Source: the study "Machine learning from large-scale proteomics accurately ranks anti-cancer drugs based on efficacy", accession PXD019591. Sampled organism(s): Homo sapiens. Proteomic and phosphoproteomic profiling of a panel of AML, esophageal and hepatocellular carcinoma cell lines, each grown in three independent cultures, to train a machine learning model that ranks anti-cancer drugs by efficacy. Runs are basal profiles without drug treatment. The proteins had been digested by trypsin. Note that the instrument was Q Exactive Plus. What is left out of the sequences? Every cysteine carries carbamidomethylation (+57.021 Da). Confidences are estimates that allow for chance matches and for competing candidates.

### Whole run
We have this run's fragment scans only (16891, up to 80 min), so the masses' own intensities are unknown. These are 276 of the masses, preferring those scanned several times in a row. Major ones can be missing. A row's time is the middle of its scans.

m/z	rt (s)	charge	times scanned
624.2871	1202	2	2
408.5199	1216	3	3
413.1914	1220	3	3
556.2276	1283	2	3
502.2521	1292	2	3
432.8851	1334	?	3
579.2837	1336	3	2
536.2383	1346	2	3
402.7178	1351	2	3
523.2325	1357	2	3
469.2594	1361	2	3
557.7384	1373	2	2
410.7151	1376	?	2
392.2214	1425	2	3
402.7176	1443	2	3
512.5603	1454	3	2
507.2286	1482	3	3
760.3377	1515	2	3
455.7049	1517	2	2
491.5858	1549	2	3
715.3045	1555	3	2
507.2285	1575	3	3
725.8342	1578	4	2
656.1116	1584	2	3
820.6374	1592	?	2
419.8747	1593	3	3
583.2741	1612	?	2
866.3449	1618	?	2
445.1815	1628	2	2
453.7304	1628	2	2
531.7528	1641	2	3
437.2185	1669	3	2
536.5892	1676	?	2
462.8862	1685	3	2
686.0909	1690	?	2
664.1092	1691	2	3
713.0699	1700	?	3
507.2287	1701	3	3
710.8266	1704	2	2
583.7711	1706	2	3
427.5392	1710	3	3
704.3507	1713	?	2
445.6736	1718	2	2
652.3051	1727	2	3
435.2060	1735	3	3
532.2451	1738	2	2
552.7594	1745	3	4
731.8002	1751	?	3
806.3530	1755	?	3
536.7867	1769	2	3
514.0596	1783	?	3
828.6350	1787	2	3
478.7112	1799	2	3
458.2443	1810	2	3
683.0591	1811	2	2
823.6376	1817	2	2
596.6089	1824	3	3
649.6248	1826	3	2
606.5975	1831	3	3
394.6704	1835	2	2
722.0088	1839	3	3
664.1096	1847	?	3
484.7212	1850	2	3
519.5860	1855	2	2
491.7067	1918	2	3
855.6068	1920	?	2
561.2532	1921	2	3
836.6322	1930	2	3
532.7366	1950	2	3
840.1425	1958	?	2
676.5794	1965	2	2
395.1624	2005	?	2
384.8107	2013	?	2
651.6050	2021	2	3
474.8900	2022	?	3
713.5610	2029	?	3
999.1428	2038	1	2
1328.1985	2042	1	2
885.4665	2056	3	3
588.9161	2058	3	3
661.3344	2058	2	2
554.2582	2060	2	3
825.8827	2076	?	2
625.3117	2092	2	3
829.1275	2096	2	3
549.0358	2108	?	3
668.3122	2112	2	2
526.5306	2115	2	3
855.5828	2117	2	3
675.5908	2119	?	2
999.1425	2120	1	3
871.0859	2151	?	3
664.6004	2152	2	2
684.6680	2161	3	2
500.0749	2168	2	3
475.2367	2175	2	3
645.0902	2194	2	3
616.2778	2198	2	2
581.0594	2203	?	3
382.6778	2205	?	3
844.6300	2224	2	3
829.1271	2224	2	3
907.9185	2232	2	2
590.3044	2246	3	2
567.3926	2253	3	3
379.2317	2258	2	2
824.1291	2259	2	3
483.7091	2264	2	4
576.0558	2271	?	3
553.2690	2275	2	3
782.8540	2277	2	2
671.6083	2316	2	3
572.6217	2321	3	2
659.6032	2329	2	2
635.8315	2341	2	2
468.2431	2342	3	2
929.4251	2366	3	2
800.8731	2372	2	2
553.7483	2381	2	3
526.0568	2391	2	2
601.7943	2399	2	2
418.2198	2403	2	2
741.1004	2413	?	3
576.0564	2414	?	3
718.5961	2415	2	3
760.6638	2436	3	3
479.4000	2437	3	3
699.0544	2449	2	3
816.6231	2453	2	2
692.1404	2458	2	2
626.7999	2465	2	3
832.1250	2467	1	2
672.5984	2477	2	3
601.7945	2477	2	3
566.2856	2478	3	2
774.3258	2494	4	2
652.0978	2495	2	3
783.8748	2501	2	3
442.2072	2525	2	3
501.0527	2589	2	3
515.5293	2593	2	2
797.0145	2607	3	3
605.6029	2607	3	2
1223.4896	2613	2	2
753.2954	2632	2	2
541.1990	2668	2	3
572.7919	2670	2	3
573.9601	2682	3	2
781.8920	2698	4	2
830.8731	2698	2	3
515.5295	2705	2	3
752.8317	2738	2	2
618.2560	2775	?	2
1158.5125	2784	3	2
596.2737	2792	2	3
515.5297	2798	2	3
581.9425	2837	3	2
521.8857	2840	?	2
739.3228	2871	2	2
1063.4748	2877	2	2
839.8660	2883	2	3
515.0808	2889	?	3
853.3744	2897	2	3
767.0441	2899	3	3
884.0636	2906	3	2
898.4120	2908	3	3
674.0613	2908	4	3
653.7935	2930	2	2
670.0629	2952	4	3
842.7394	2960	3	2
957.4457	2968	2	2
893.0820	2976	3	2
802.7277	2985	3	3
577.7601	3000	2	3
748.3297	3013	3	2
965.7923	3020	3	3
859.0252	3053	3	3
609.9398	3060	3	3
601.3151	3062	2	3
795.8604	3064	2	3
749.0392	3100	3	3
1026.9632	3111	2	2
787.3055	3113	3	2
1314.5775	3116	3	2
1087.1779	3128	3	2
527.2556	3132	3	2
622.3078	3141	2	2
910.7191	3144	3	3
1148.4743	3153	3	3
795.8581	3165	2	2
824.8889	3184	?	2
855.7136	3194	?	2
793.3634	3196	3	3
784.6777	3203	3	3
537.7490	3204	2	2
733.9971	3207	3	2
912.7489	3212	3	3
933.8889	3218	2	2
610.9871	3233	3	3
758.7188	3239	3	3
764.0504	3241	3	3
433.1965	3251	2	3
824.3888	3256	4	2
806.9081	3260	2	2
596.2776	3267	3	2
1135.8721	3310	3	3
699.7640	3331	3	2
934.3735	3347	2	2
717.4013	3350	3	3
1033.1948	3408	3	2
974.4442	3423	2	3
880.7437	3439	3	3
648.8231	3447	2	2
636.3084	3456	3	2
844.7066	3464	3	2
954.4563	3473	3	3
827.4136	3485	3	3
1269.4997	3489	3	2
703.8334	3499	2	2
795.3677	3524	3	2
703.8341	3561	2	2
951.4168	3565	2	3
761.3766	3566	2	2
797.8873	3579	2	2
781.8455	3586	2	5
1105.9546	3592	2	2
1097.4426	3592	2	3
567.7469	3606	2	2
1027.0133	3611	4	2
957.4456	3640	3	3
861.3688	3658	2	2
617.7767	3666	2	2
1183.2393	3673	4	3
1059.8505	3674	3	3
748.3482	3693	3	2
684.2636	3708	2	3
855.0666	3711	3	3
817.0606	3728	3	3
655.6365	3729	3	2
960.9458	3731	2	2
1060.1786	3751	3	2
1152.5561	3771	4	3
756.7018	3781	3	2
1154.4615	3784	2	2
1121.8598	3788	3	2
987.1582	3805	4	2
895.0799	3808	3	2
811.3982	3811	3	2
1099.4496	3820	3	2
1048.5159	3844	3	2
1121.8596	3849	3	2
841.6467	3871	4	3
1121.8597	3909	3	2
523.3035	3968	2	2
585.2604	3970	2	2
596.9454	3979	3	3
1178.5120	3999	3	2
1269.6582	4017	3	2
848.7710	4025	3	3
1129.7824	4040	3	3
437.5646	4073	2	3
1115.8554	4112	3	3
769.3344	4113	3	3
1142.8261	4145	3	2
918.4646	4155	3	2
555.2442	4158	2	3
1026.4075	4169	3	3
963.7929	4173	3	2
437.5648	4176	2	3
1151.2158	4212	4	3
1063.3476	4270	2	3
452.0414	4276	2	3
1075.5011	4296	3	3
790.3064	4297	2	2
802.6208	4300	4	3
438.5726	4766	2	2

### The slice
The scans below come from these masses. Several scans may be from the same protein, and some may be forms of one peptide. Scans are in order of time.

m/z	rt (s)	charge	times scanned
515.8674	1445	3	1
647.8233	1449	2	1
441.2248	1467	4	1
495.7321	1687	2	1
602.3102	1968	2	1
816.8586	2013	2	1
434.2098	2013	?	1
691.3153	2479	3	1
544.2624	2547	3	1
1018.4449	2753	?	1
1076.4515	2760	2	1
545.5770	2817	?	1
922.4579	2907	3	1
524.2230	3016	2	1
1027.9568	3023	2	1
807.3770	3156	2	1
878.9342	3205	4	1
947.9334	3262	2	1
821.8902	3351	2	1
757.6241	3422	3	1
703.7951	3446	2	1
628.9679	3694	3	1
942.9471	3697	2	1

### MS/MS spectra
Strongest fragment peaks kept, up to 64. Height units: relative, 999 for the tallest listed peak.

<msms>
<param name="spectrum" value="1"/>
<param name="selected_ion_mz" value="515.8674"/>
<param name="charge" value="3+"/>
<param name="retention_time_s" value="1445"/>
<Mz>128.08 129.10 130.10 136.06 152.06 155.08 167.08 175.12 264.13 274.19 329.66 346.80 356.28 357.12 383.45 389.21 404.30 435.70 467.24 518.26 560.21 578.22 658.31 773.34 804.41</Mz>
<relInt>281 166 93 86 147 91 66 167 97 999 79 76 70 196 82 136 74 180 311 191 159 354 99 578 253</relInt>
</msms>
Sequences that fit:
* KCDSSPDS[Phospho]AEDVR - firm, 99%
From: Alpha-2-HS-glycoprotein (AHSG, P12763, Bos taurus), a common contaminant
Annotated peaks: y1+ (175.12); y2+ (274.19); y6-H3PO4++ (329.66); y3+ (389.21); y8-H3PO4++ (435.70); y4+ (518.26); b5-H2O+ (560.21); b5+ (578.22); y6-H3PO4+ (658.31); y7-H3PO4+ (773.34)

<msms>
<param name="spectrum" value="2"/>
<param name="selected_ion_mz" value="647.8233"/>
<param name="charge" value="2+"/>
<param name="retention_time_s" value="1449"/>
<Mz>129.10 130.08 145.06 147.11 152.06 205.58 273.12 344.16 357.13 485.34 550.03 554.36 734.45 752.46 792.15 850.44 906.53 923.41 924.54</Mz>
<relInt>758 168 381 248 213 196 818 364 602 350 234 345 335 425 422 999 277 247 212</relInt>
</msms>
Sequences that fit:
* SGQATPTS[Phospho]PIKK - firm, 98%
From: Protein phosphatase 1 regulatory subunit 12A (PPP1R12A, O14974)
Annotated peaks: y1-H2O+ (129.10); y1-NH3+ (130.08); b2+ (145.06); y1+ (147.11); b3+ (273.12); b4+ (344.16); y4+ (485.34); y5-H3PO4+ (554.36); y7-H3PO4+ (752.46); y7+ (850.44); y9-H3PO4+ (924.54)

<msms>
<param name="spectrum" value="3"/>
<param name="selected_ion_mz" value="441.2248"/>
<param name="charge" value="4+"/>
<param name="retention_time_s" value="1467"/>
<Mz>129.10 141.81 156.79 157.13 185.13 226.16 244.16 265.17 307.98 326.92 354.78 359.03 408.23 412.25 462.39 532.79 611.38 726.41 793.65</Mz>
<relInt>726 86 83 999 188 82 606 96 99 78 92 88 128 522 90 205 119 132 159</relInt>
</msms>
Sequences that fit:
* ALASEKS[Phospho]PTADAKPAPK - fair, 75%
* ALASEKSPT[Phospho]ADAKPAPK - speculative, 10%
* other - speculative, 15%
Same sequence; the site is what is uncertain.
From: Ladinin-1 (LAD1, O00515)
Annotated peaks (first sequence): y1-H2O+ (129.10); a2+ (157.13); b2+ (185.13); y2-H2O+ (226.16); y2+ (244.16); y4+ (412.25); y11-H3PO4++ (532.79); y6+ (611.38); y7+ (726.41)

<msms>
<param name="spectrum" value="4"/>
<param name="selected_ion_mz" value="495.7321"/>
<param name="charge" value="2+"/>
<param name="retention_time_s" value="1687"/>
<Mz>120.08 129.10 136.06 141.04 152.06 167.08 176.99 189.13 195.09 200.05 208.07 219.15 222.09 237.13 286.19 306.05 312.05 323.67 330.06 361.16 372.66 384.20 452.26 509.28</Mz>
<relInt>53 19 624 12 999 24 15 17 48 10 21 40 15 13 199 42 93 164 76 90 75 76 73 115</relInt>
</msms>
Sequences that fit: no confident match

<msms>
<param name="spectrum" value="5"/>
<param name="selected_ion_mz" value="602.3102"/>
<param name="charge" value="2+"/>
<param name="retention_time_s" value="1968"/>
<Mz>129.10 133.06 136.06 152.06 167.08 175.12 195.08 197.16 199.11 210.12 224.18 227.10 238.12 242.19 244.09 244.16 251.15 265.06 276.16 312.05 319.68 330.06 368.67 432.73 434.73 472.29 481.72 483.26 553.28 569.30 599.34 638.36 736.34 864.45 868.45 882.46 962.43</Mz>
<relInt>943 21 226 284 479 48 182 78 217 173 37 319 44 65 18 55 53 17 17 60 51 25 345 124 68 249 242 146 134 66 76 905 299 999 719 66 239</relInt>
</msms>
Sequences that fit:
* KIPEPS[Phospho]PVTR - firm, 99%
From: Kinesin-like protein KIF21A (KIF21A, Q7Z4S6)
Annotated peaks: y1+ (175.12); int(PE-CO) (199.11); b2-H2O+ (224.18); int(PE) (227.10); b2+ (242.19); int(PS[Phospho]) (265.06); y2+ (276.16); y6-H3PO4++ (319.68); y6++ (368.67); y8-H3PO4++ (432.73); y4+ (472.29); y8++ (481.72); y6-H3PO4+ (638.36); y6+ (736.34); y8-H3PO4+ (864.45); y8+ (962.43)

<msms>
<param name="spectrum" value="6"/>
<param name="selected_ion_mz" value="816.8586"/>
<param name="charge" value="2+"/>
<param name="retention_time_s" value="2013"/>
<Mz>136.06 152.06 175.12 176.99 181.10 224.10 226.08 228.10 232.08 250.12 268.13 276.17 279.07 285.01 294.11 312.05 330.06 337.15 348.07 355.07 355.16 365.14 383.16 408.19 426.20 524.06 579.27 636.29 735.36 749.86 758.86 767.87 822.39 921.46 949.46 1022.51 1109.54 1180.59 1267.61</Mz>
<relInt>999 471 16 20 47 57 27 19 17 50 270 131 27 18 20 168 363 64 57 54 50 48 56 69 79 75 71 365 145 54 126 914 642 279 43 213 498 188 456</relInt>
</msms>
Sequences that fit:
* T[Phospho]PSSASTVSVGSSETR - firm, 99%
From: Tumor protein 63 (TP63, Q9H3D4)
Annotated peaks: y1+ (175.12); b2-H3PO4+ (181.10); b3-H3PO4+ (268.13); y2+ (276.17); b2+ (279.07); b4-H3PO4+ (355.16); b5-H3PO4+ (426.20); y5+ (579.27); y6+ (636.29); y7+ (735.36); parent-H3PO4++ (767.87); y8+ (822.39); y9+ (921.46); y10+ (1022.51); y11+ (1109.54); y12+ (1180.59); y13+ (1267.61)

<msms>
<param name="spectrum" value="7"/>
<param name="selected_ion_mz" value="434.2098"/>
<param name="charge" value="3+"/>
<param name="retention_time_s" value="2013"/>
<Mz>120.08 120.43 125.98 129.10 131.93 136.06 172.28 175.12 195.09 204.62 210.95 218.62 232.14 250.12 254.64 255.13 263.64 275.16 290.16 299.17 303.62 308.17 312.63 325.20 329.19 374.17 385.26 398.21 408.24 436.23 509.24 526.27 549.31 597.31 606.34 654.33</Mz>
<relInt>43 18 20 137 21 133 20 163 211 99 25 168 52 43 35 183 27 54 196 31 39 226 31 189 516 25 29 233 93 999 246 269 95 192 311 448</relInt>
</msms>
Sequences that fit:
* HGLQLGAQS[Phospho]PGR - firm, 99%
From: Zinc finger protein 687 (ZNF687, Q8N1G0)
Annotated peaks: y1+ (175.12); b2+ (195.09); b4++ (218.62); y2+ (232.14); y5-H3PO4++ (263.64); b5++ (275.16); b3-H2O+ (290.16); int(GLQ) (299.17); y5-H2O++ (303.62); b3+ (308.17); y5++ (312.63); y3+ (329.19); y4-H3PO4+ (398.21); a4+ (408.24); b4+ (436.23); y5-H3PO4+ (526.27); b5+ (549.31); y6-H3PO4+ (597.31); b6+ (606.34); y7-H3PO4+ (654.33)

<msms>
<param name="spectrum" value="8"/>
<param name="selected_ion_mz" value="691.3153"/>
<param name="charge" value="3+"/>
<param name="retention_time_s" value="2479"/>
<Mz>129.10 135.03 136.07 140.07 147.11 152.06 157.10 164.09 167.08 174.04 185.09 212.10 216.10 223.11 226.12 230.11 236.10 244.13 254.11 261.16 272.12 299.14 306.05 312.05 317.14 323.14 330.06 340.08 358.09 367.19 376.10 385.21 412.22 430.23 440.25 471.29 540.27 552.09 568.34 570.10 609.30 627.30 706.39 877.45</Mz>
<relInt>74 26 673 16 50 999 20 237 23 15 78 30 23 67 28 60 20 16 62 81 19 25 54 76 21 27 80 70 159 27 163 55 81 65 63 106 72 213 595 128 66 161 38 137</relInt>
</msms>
Sequences that fit:
* QTSIQSPSSYGNSS[Phospho]PPLNK - speculative, 35%
* QTSIQS[Phospho]PSSYGNSSPPLNK - speculative, 30%
* QTSIQSPSSYGNS[Phospho]SPPLNK - speculative, 10%
* QTSIQSPSS[Phospho]YGNSSPPLNK - speculative, 5%
* other - speculative, 20%
Same sequence; the site is what is uncertain.
From: Tumor protein 63 (TP63, Q9H3D4), if the peptide is right
Annotated peaks (first sequence): y1-H2O+ (129.10); y1+ (147.11); b2-H2O+ (212.10); b2+ (230.11); y2-NH3+ (244.13); int(SPS-H2O) (254.11); y2+ (261.16); int(SPS) (272.12); b3-H2O+ (299.14); b3+ (317.14); b4-H2O+ (412.22); b4+ (430.23); y4+ (471.29); b5-H2O+ (540.27); y5+ (568.34); b6-H2O+ (627.30)

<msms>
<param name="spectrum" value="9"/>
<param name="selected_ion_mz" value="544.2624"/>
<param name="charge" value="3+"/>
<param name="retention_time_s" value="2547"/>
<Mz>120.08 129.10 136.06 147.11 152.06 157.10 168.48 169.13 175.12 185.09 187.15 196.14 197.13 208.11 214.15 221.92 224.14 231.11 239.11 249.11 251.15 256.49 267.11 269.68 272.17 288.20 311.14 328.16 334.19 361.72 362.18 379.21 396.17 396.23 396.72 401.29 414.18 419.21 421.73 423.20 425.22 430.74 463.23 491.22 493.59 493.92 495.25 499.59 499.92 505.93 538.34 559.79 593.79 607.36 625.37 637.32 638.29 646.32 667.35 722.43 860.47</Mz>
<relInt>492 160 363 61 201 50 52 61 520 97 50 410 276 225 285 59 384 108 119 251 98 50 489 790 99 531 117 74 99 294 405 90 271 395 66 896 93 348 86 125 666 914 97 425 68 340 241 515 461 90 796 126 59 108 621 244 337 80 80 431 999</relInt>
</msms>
Sequences that fit:
* QLHEFSS[Phospho]PSHLLR - good, 95%
From: Tumor protein 63 (TP63, Q9H3D4)
Annotated peaks: immonium F (120.08); int(PS-CO) (157.10); y1+ (175.12); int(PS) (185.09); a2+ (214.15); b2-H2O+ (224.14); int(HE-CO) (239.11); int(LH) (251.15); int(HE) (267.11); y4++ (269.68); y2+ (288.20); b5++ (328.16); y6++ (361.72); b3-NH3+ (362.18); b3+ (379.21); y7-H3PO4++ (396.23); y3+ (401.29); b4-NH3+ (491.22); y4+ (538.34); y5-H2O+ (607.36); y5+ (625.37); b5-NH3+ (638.29); y11-H3PO4++ (646.32); y6+ (722.43)

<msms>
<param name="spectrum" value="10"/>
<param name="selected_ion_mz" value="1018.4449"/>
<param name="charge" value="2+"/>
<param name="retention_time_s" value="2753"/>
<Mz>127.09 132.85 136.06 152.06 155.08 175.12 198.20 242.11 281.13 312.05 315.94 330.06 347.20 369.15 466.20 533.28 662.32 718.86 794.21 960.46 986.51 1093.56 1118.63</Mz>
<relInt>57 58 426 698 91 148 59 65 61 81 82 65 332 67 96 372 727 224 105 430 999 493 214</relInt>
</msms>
Sequences that fit:
* GPSAGGGPGSGTS[Phospho]PQVEWTAR - fair, 70%
* GPSAGGGPGS[Phospho]GTSPQVEWTAR - speculative, 10%
* GPSAGGGPGSGT[Phospho]SPQVEWTAR - speculative, 10%
Same sequence; the site is what is uncertain.
From: Myosin-14 (MYH14, Q7Z406)
Annotated peaks (first sequence): a2+ (127.09); b2+ (155.08); y1+ (175.12); b3+ (242.11); y3+ (347.20); b7-H2O+ (466.20); y4+ (533.28); y5+ (662.32); y8+ (986.51)

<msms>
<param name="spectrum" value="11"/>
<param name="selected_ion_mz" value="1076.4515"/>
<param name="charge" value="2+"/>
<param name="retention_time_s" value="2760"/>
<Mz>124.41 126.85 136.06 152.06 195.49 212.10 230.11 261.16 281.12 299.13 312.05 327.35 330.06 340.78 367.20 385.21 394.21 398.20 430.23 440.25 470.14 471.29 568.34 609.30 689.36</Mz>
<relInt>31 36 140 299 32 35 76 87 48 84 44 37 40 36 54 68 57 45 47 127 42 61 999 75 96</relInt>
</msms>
Sequences that fit:
* QTSIQS[Phospho]PSSYGNSS[Phospho]PPLNK - tentative, 40%
* QTSIQS[Phospho]PSS[Phospho]YGNSSPPLNK - speculative, 10%
* QTSIQS[Phospho]PSSYGNS[Phospho]SPPLNK - speculative, 5%
* QTSIQSPSS[Phospho]YGNSS[Phospho]PPLNK - speculative, 5%
* other - tentative, 40%
Same sequence; the site is what is uncertain.
From: Tumor protein 63 (TP63, Q9H3D4), if the peptide is right
Annotated peaks (first sequence): b2-H2O+ (212.10); b2+ (230.11); y2+ (261.16); b3-H2O+ (299.13); b4+ (430.23); y4+ (471.29); y5+ (568.34)

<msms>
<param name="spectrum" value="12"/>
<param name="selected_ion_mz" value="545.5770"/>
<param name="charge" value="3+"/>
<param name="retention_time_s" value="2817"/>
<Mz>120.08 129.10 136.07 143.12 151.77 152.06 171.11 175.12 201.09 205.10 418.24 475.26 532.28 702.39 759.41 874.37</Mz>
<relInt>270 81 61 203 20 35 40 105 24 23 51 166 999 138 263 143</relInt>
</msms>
Sequences that fit:
* QSSATS[Phospho]SFGGLGGGSVR - speculative, 20%
* QSSATSS[Phospho]FGGLGGGSVR - speculative, 20%
* QSS[Phospho]ATSSFGGLGGGSVR - speculative, 15%
* QS[Phospho]SATSSFGGLGGGSVR - speculative, 15%
* other - speculative, 30%
Same sequence; the site is what is uncertain.
From: Keratin, type I cytoskeletal 19 (KRT19, P08727) (or a close relative), if the peptide is right
Annotated peaks (first sequence): immonium F (120.08); int(GL-CO) (143.12); int(GL) (171.11); y1+ (175.12); int(FG) (205.10); y4+ (418.24); y5+ (475.26); y6+ (532.28); y8+ (702.39); y9+ (759.41)

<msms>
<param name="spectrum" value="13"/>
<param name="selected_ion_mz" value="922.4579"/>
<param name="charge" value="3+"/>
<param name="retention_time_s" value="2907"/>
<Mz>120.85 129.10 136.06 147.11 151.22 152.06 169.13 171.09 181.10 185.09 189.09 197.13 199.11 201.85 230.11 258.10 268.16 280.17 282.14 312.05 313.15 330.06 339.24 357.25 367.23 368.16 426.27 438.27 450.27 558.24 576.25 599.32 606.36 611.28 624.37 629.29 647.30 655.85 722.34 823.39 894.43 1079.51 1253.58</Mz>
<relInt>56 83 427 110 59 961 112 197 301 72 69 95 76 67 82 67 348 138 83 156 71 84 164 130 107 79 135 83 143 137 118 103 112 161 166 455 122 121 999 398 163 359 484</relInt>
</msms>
Sequences that fit:
* TSSTQAAPVAVTTPTVSSGQATPTS[Phospho]PIK - good, 90%
From: Protein phosphatase 1 regulatory subunit 12A (PPP1R12A, O14974)
Annotated peaks: y1-H2O+ (129.10); y1+ (147.11); int(PV-CO) (169.13); int(TP-H2O) (181.10); b2+ (189.09); int(PV) (197.13); int(TP) (199.11); int(TQ) (230.11); b3-H2O+ (258.10); int(APV) (268.16); y5++ (313.15); y3-H2O+ (339.24); y3+ (357.25); int(PVAV) (367.23); y4-H3PO4+ (426.27); b6-H2O+ (558.24); b6+ (576.25); y6-H3PO4+ (624.37); b7-H2O+ (629.29); b7+ (647.30); y6+ (722.34); y7+ (823.39); y8+ (894.43); y10+ (1079.51); y12+ (1253.58)

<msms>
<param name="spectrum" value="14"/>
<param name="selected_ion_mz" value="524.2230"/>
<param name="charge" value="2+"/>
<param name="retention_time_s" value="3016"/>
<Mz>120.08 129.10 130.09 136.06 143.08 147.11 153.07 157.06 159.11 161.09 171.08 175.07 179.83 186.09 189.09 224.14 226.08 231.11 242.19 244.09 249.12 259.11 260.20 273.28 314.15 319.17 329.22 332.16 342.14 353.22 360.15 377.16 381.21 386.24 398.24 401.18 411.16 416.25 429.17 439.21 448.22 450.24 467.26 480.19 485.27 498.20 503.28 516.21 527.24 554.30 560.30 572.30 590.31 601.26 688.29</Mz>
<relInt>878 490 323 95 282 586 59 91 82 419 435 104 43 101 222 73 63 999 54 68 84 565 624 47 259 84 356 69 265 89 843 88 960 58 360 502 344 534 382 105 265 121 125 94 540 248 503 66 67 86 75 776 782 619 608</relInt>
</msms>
Sequences that fit:
* [Gln->pyro-Glu]-QFTSSSS[Phospho]IK - good, 90%
* [Gln->pyro-Glu]-QFTSSS[Phospho]SIK - speculative, 10%
Same sequence; the site is what is uncertain.
From: Keratin, type I cytoskeletal 17 (KRT17, Q04695) (or a close relative), a common contaminant
Annotated peaks (first sequence): immonium F (120.08); y1-H2O+ (129.10); y1-NH3+ (130.09); y1+ (147.11); int(SS-H2O) (157.06); int(TS-CO) (161.09); int(TS-H2O) (171.08); int(SS) (175.07); int(TS) (189.09); a2+ (231.11); y2-H2O+ (242.19); int(FT) (249.12); b2+ (259.11); y2+ (260.20); y3-H3PO4+ (329.22); a3+ (332.16); b3-H2O+ (342.14); b3+ (360.15); y4-H3PO4+ (416.25); b4-H2O+ (429.17); y5-H3PO4+ (503.28); y6-H3PO4+ (590.31); y5+ (601.26); y6+ (688.29)

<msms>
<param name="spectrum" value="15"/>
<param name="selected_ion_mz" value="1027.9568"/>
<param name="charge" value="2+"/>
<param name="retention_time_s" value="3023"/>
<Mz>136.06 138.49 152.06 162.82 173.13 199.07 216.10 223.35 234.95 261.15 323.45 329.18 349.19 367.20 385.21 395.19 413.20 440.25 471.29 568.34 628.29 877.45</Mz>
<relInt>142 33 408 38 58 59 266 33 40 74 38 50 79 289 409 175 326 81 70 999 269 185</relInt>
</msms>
Sequences that fit:
* [Gln->pyro-Glu]-QTSIQSPSSYGNSS[Phospho]PPLNK - tentative, 55%
* [Gln->pyro-Glu]-QTSIQSPSSYGNS[Phospho]SPPLNK - speculative, 10%
* [Gln->pyro-Glu]-QTSIQSPSS[Phospho]YGNSSPPLNK - speculative, 10%
* [Gln->pyro-Glu]-QTSIQSPSSY[Phospho]GNSSPPLNK - speculative, 5%
* other - speculative, 20%
Same sequence; the site is what is uncertain.
From: Tumor protein 63 (TP63, Q9H3D4), if the peptide is right
Annotated peaks (first sequence): int(QS) (216.10); y2+ (261.15); int(SIQ) (329.18); a4+ (385.21); b4-H2O+ (395.19); b4+ (413.20); y4+ (471.29); y5+ (568.34); b6+ (628.29)

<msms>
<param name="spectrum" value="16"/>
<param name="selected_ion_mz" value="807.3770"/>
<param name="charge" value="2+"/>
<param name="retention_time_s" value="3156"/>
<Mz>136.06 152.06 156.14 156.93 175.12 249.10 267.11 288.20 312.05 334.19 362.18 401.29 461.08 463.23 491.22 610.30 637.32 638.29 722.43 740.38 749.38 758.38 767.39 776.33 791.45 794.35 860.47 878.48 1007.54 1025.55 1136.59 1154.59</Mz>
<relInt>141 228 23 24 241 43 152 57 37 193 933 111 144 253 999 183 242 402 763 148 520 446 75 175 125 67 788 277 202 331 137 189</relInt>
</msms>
Relative to scan 9, this peptide measures about 17.03 Da lighter. Shared peaks include scan 9's y1+, y2+, y3+ and y6+. Shifted by that mass: scan 9's b3+ to 362.18.
Sequences that fit:
* [Gln->pyro-Glu]-QLHEFSS[Phospho]PSHLLR - good, 95%
From: Tumor protein 63 (TP63, Q9H3D4)
Annotated peaks: y1+ (175.12); int(HE-H2O) (249.10); int(HE) (267.11); y2+ (288.20); a3+ (334.19); b3+ (362.18); y3+ (401.29); a4+ (463.23); b4+ (491.22); a5+ (610.30); b5+ (638.29); y6+ (722.43); parent-H3PO4++ (758.38); y7-H3PO4+ (791.45); b7-H3PO4+ (794.35); y8-H3PO4+ (878.48); y9-H3PO4+ (1025.55); y10-H3PO4+ (1154.59)

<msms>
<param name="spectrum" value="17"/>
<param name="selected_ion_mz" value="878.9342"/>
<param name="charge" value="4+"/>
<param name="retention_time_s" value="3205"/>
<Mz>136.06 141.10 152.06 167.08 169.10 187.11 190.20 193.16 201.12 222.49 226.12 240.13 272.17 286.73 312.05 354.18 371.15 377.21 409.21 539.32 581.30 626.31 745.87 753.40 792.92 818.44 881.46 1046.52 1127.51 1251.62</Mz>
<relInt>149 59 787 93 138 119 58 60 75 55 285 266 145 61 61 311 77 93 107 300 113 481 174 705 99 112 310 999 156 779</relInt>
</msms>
Sequences that fit:
* QTPT[Phospho]PPTTQLPQQVQPSLPAAPSADQPQQQPR - speculative, 25%
* QT[Phospho]PTPPTTQLPQQVQPSLPAAPSADQPQQQPR - speculative, 25%
* other - tentative, 50%
Same sequence; the site is what is uncertain.
From: Histone acetyltransferase p300 (EP300, Q09472), if the peptide is right
Annotated peaks (first sequence): int(PAA) (240.13); y2+ (272.17); int(PQQ) (354.18); int(PSAD) (371.15); y6++ (377.21); int(PQQVQ) (581.30); y11++ (626.31); y14++ (745.87); y6+ (753.40); y7+ (881.46); b10-H2O+ (1127.51); y11+ (1251.62)

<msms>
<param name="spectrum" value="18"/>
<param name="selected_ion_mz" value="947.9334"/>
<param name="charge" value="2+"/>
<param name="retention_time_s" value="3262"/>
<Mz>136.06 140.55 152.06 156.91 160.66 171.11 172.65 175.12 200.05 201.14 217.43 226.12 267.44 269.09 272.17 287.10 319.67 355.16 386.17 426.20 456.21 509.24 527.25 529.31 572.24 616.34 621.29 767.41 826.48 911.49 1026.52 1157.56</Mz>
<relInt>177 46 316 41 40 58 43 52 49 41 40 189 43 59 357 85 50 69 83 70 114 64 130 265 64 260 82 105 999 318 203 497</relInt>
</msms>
Sequences that fit:
* TPQEAIMDGT[Phospho]EIAVSPR - tentative, 60%
* TPQEAIMDGTEIAVS[Phospho]PR - tentative, 40%
Same sequence; the site is what is uncertain.
From: E3 ubiquitin-protein ligase RING1 (RING1, Q06587)
Annotated peaks (first sequence): a2+ (171.11); y1+ (175.12); int(PQ) (226.12); y2+ (272.17); int(PQE) (355.16); int(PQEA) (426.20); b4+ (456.21); b5-H2O+ (509.24); b5+ (527.25); y5+ (529.31); y9-H3PO4+ (911.49); y10-H3PO4+ (1026.52); y11-H3PO4+ (1157.56)

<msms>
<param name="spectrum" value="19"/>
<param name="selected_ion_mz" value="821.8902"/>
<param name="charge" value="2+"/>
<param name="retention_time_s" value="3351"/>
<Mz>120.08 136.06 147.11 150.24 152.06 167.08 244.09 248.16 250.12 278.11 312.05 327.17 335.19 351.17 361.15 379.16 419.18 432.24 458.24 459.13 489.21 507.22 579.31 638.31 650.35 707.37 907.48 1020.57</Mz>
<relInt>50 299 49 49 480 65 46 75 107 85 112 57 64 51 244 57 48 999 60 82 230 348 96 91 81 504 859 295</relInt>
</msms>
Sequences that fit:
* ES[Phospho]PTQISIGAFPSTK - fair, 75%
* ESPT[Phospho]QISIGAFPSTK - speculative, 25%
Same sequence; the site is what is uncertain.
From: Protein TASOR 2 (TASOR2, Q5VWN6)
Annotated peaks (first sequence): immonium F (120.08); y1+ (147.11); y2+ (248.16); int(PTQ) (327.17); y3+ (335.19); y4+ (432.24); y5+ (579.31); b6-H3PO4+ (638.31); y6+ (650.35); y7+ (707.37); y9+ (907.48); y10+ (1020.57)

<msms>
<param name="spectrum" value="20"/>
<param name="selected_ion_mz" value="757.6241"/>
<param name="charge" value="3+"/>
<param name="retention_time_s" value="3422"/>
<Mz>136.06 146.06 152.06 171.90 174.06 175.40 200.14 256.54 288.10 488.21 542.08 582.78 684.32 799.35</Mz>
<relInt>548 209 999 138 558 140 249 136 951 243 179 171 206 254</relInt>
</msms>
Sequences that fit:
* [Acetyl]-MNISGSSCGS[Phospho]PNSADTSSDFK - tentative, 50%
* [Acetyl]-MNISGSSCGSPNS[Phospho]ADTSSDFK - speculative, 10%
* [Acetyl]-MNISGSS[Phospho]CGSPNSADTSSDFK - speculative, 10%
* [Acetyl]-MNIS[Phospho]GSSCGSPNSADTSSDFK - speculative, 10%
* other - speculative, 20%
Same sequence; the site is what is uncertain.
From: DNA endonuclease RBBP8 (RBBP8, Q99708), if the peptide is right
Annotated peaks (first sequence): a1+ (146.06); b1+ (174.06); b2+ (288.10); b4+ (488.21); y6+ (684.32); y7+ (799.35)

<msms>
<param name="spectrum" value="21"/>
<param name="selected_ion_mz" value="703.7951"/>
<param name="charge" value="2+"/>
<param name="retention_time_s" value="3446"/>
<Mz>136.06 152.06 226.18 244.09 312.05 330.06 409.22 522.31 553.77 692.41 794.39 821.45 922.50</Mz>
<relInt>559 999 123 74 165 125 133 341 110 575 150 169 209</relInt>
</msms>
Sequences that fit:
* SDS[Phospho]DTEGLLFSR - fair, 65%
* S[Phospho]DSDTEGLLFSR - speculative, 35%
Same sequence; the site is what is uncertain.
From: Band 4.1-like protein 1 (EPB41L1, Q9H4G0)
Annotated peaks (first sequence): y3+ (409.22); y4+ (522.31); y10-H3PO4++ (553.77); y6+ (692.41); y7+ (821.45); y8+ (922.50)

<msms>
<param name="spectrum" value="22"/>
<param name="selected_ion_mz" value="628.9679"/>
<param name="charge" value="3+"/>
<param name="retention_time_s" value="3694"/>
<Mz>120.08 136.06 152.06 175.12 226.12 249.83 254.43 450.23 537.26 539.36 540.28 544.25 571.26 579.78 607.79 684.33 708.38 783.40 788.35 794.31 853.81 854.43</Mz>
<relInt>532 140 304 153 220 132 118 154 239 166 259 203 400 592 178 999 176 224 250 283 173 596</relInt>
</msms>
Sequences that fit:
* FSPPS[Phospho]PLPQAVFSTSSR - tentative, 50%
* FS[Phospho]PPSPLPQAVFSTSSR - speculative, 35%
Same sequence; the site is what is uncertain.
From: Transcriptional enhancer factor TEF-5 (TEAD3, Q99594)
Annotated peaks (first sequence): immonium F (120.08); y1+ (175.12); int(PQ) (226.12); y4+ (450.23); y5+ (537.26); y10++ (540.28); y6+ (684.33); b7-H3PO4+ (708.38); y7+ (783.40); y8+ (854.43)

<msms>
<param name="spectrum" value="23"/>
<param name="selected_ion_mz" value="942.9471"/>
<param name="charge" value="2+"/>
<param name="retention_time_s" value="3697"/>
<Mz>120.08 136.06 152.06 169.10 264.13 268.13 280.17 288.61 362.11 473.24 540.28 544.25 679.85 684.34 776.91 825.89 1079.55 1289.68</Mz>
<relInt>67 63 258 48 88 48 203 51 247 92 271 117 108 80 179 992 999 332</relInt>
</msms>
Sequences that fit:
* FSPPS[Phospho]PLPQAVFSTSSR - good, 90%
From: Transcriptional enhancer factor TEF-5 (TEAD3, Q99594)
Annotated peaks: immonium F (120.08); int(PPS[Phospho]) (362.11); y10++ (540.28); y13-H3PO4++ (679.85); y6+ (684.34); y15-H3PO4++ (776.91); y15++ (825.89); y10+ (1079.55); y12+ (1289.68)

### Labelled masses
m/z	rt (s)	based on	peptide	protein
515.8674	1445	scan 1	KCDSSPDS[Phospho]AEDVR	AHSG of Bos taurus, a contaminant
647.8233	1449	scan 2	SGQATPTS[Phospho]PIKK	PPP1R12A
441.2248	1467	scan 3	ALASEKS[Phospho]PTADAKPAPK (site uncertain)	LAD1
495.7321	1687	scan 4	no label	-
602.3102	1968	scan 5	KIPEPS[Phospho]PVTR	KIF21A
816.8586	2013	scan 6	T[Phospho]PSSASTVSVGSSETR	TP63
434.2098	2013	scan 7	HGLQLGAQS[Phospho]PGR	ZNF687
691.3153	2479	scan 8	QTSIQSPSSYGNSS[Phospho]PPLNK (only a guess)	TP63, if the peptide is right
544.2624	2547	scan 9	QLHEFSS[Phospho]PSHLLR	TP63
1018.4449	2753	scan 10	GPSAGGGPGSGTS[Phospho]PQVEWTAR (site uncertain)	MYH14
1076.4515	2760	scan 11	QTSIQS[Phospho]PSSYGNSS[Phospho]PPLNK (only a guess)	TP63, if the peptide is right
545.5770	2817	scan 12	QSSATS[Phospho]SFGGLGGGSVR (only a guess)	KRT19 (or a close relative), if the peptide is right
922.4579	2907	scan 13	TSSTQAAPVAVTTPTVSSGQATPTS[Phospho]PIK	PPP1R12A
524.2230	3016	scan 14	[Gln->pyro-Glu]-QFTSSSS[Phospho]IK (site uncertain)	KRT17 (or a close relative), a contaminant
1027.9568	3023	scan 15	[Gln->pyro-Glu]-QTSIQSPSSYGNSS[Phospho]PPLNK (uncertain)	TP63, if the peptide is right
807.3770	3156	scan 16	[Gln->pyro-Glu]-QLHEFSS[Phospho]PSHLLR	TP63
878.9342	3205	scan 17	QTPT[Phospho]PPTTQLPQQVQPSLPAAPSADQPQQQPR (only a guess)	EP300, if the peptide is right
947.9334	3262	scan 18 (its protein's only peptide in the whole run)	TPQEAIMDGT[Phospho]EIAVSPR (site uncertain)	RING1 (rests on one peptide)
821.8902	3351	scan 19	ES[Phospho]PTQISIGAFPSTK (site uncertain)	TASOR2
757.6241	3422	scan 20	[Acetyl]-MNISGSSCGS[Phospho]PNSADTSSDFK (only a guess)	RBBP8, if the peptide is right
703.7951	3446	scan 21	SDS[Phospho]DTEGLLFSR (site uncertain)	EPB41L1
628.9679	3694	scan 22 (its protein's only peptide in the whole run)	FSPPS[Phospho]PLPQAVFSTSSR (site uncertain)	TEAD3 (rests on one peptide)
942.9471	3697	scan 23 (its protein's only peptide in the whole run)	FSPPS[Phospho]PLPQAVFSTSSR	TEAD3 (rests on one peptide)

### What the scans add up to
- Scans 2 and 13: 2 peptides of Protein phosphatase 1 regulatory subunit 12A (PPP1R12A, O14974). These scans cover residues 385-413 of its 1030 residues.
- Scans 6, 9 and 16: 2 peptides of Tumor protein 63 (TP63, Q9H3D4). These scans cover residues 606-634 of its 680 residues. Scans 8, 11 and 15 may belong here too.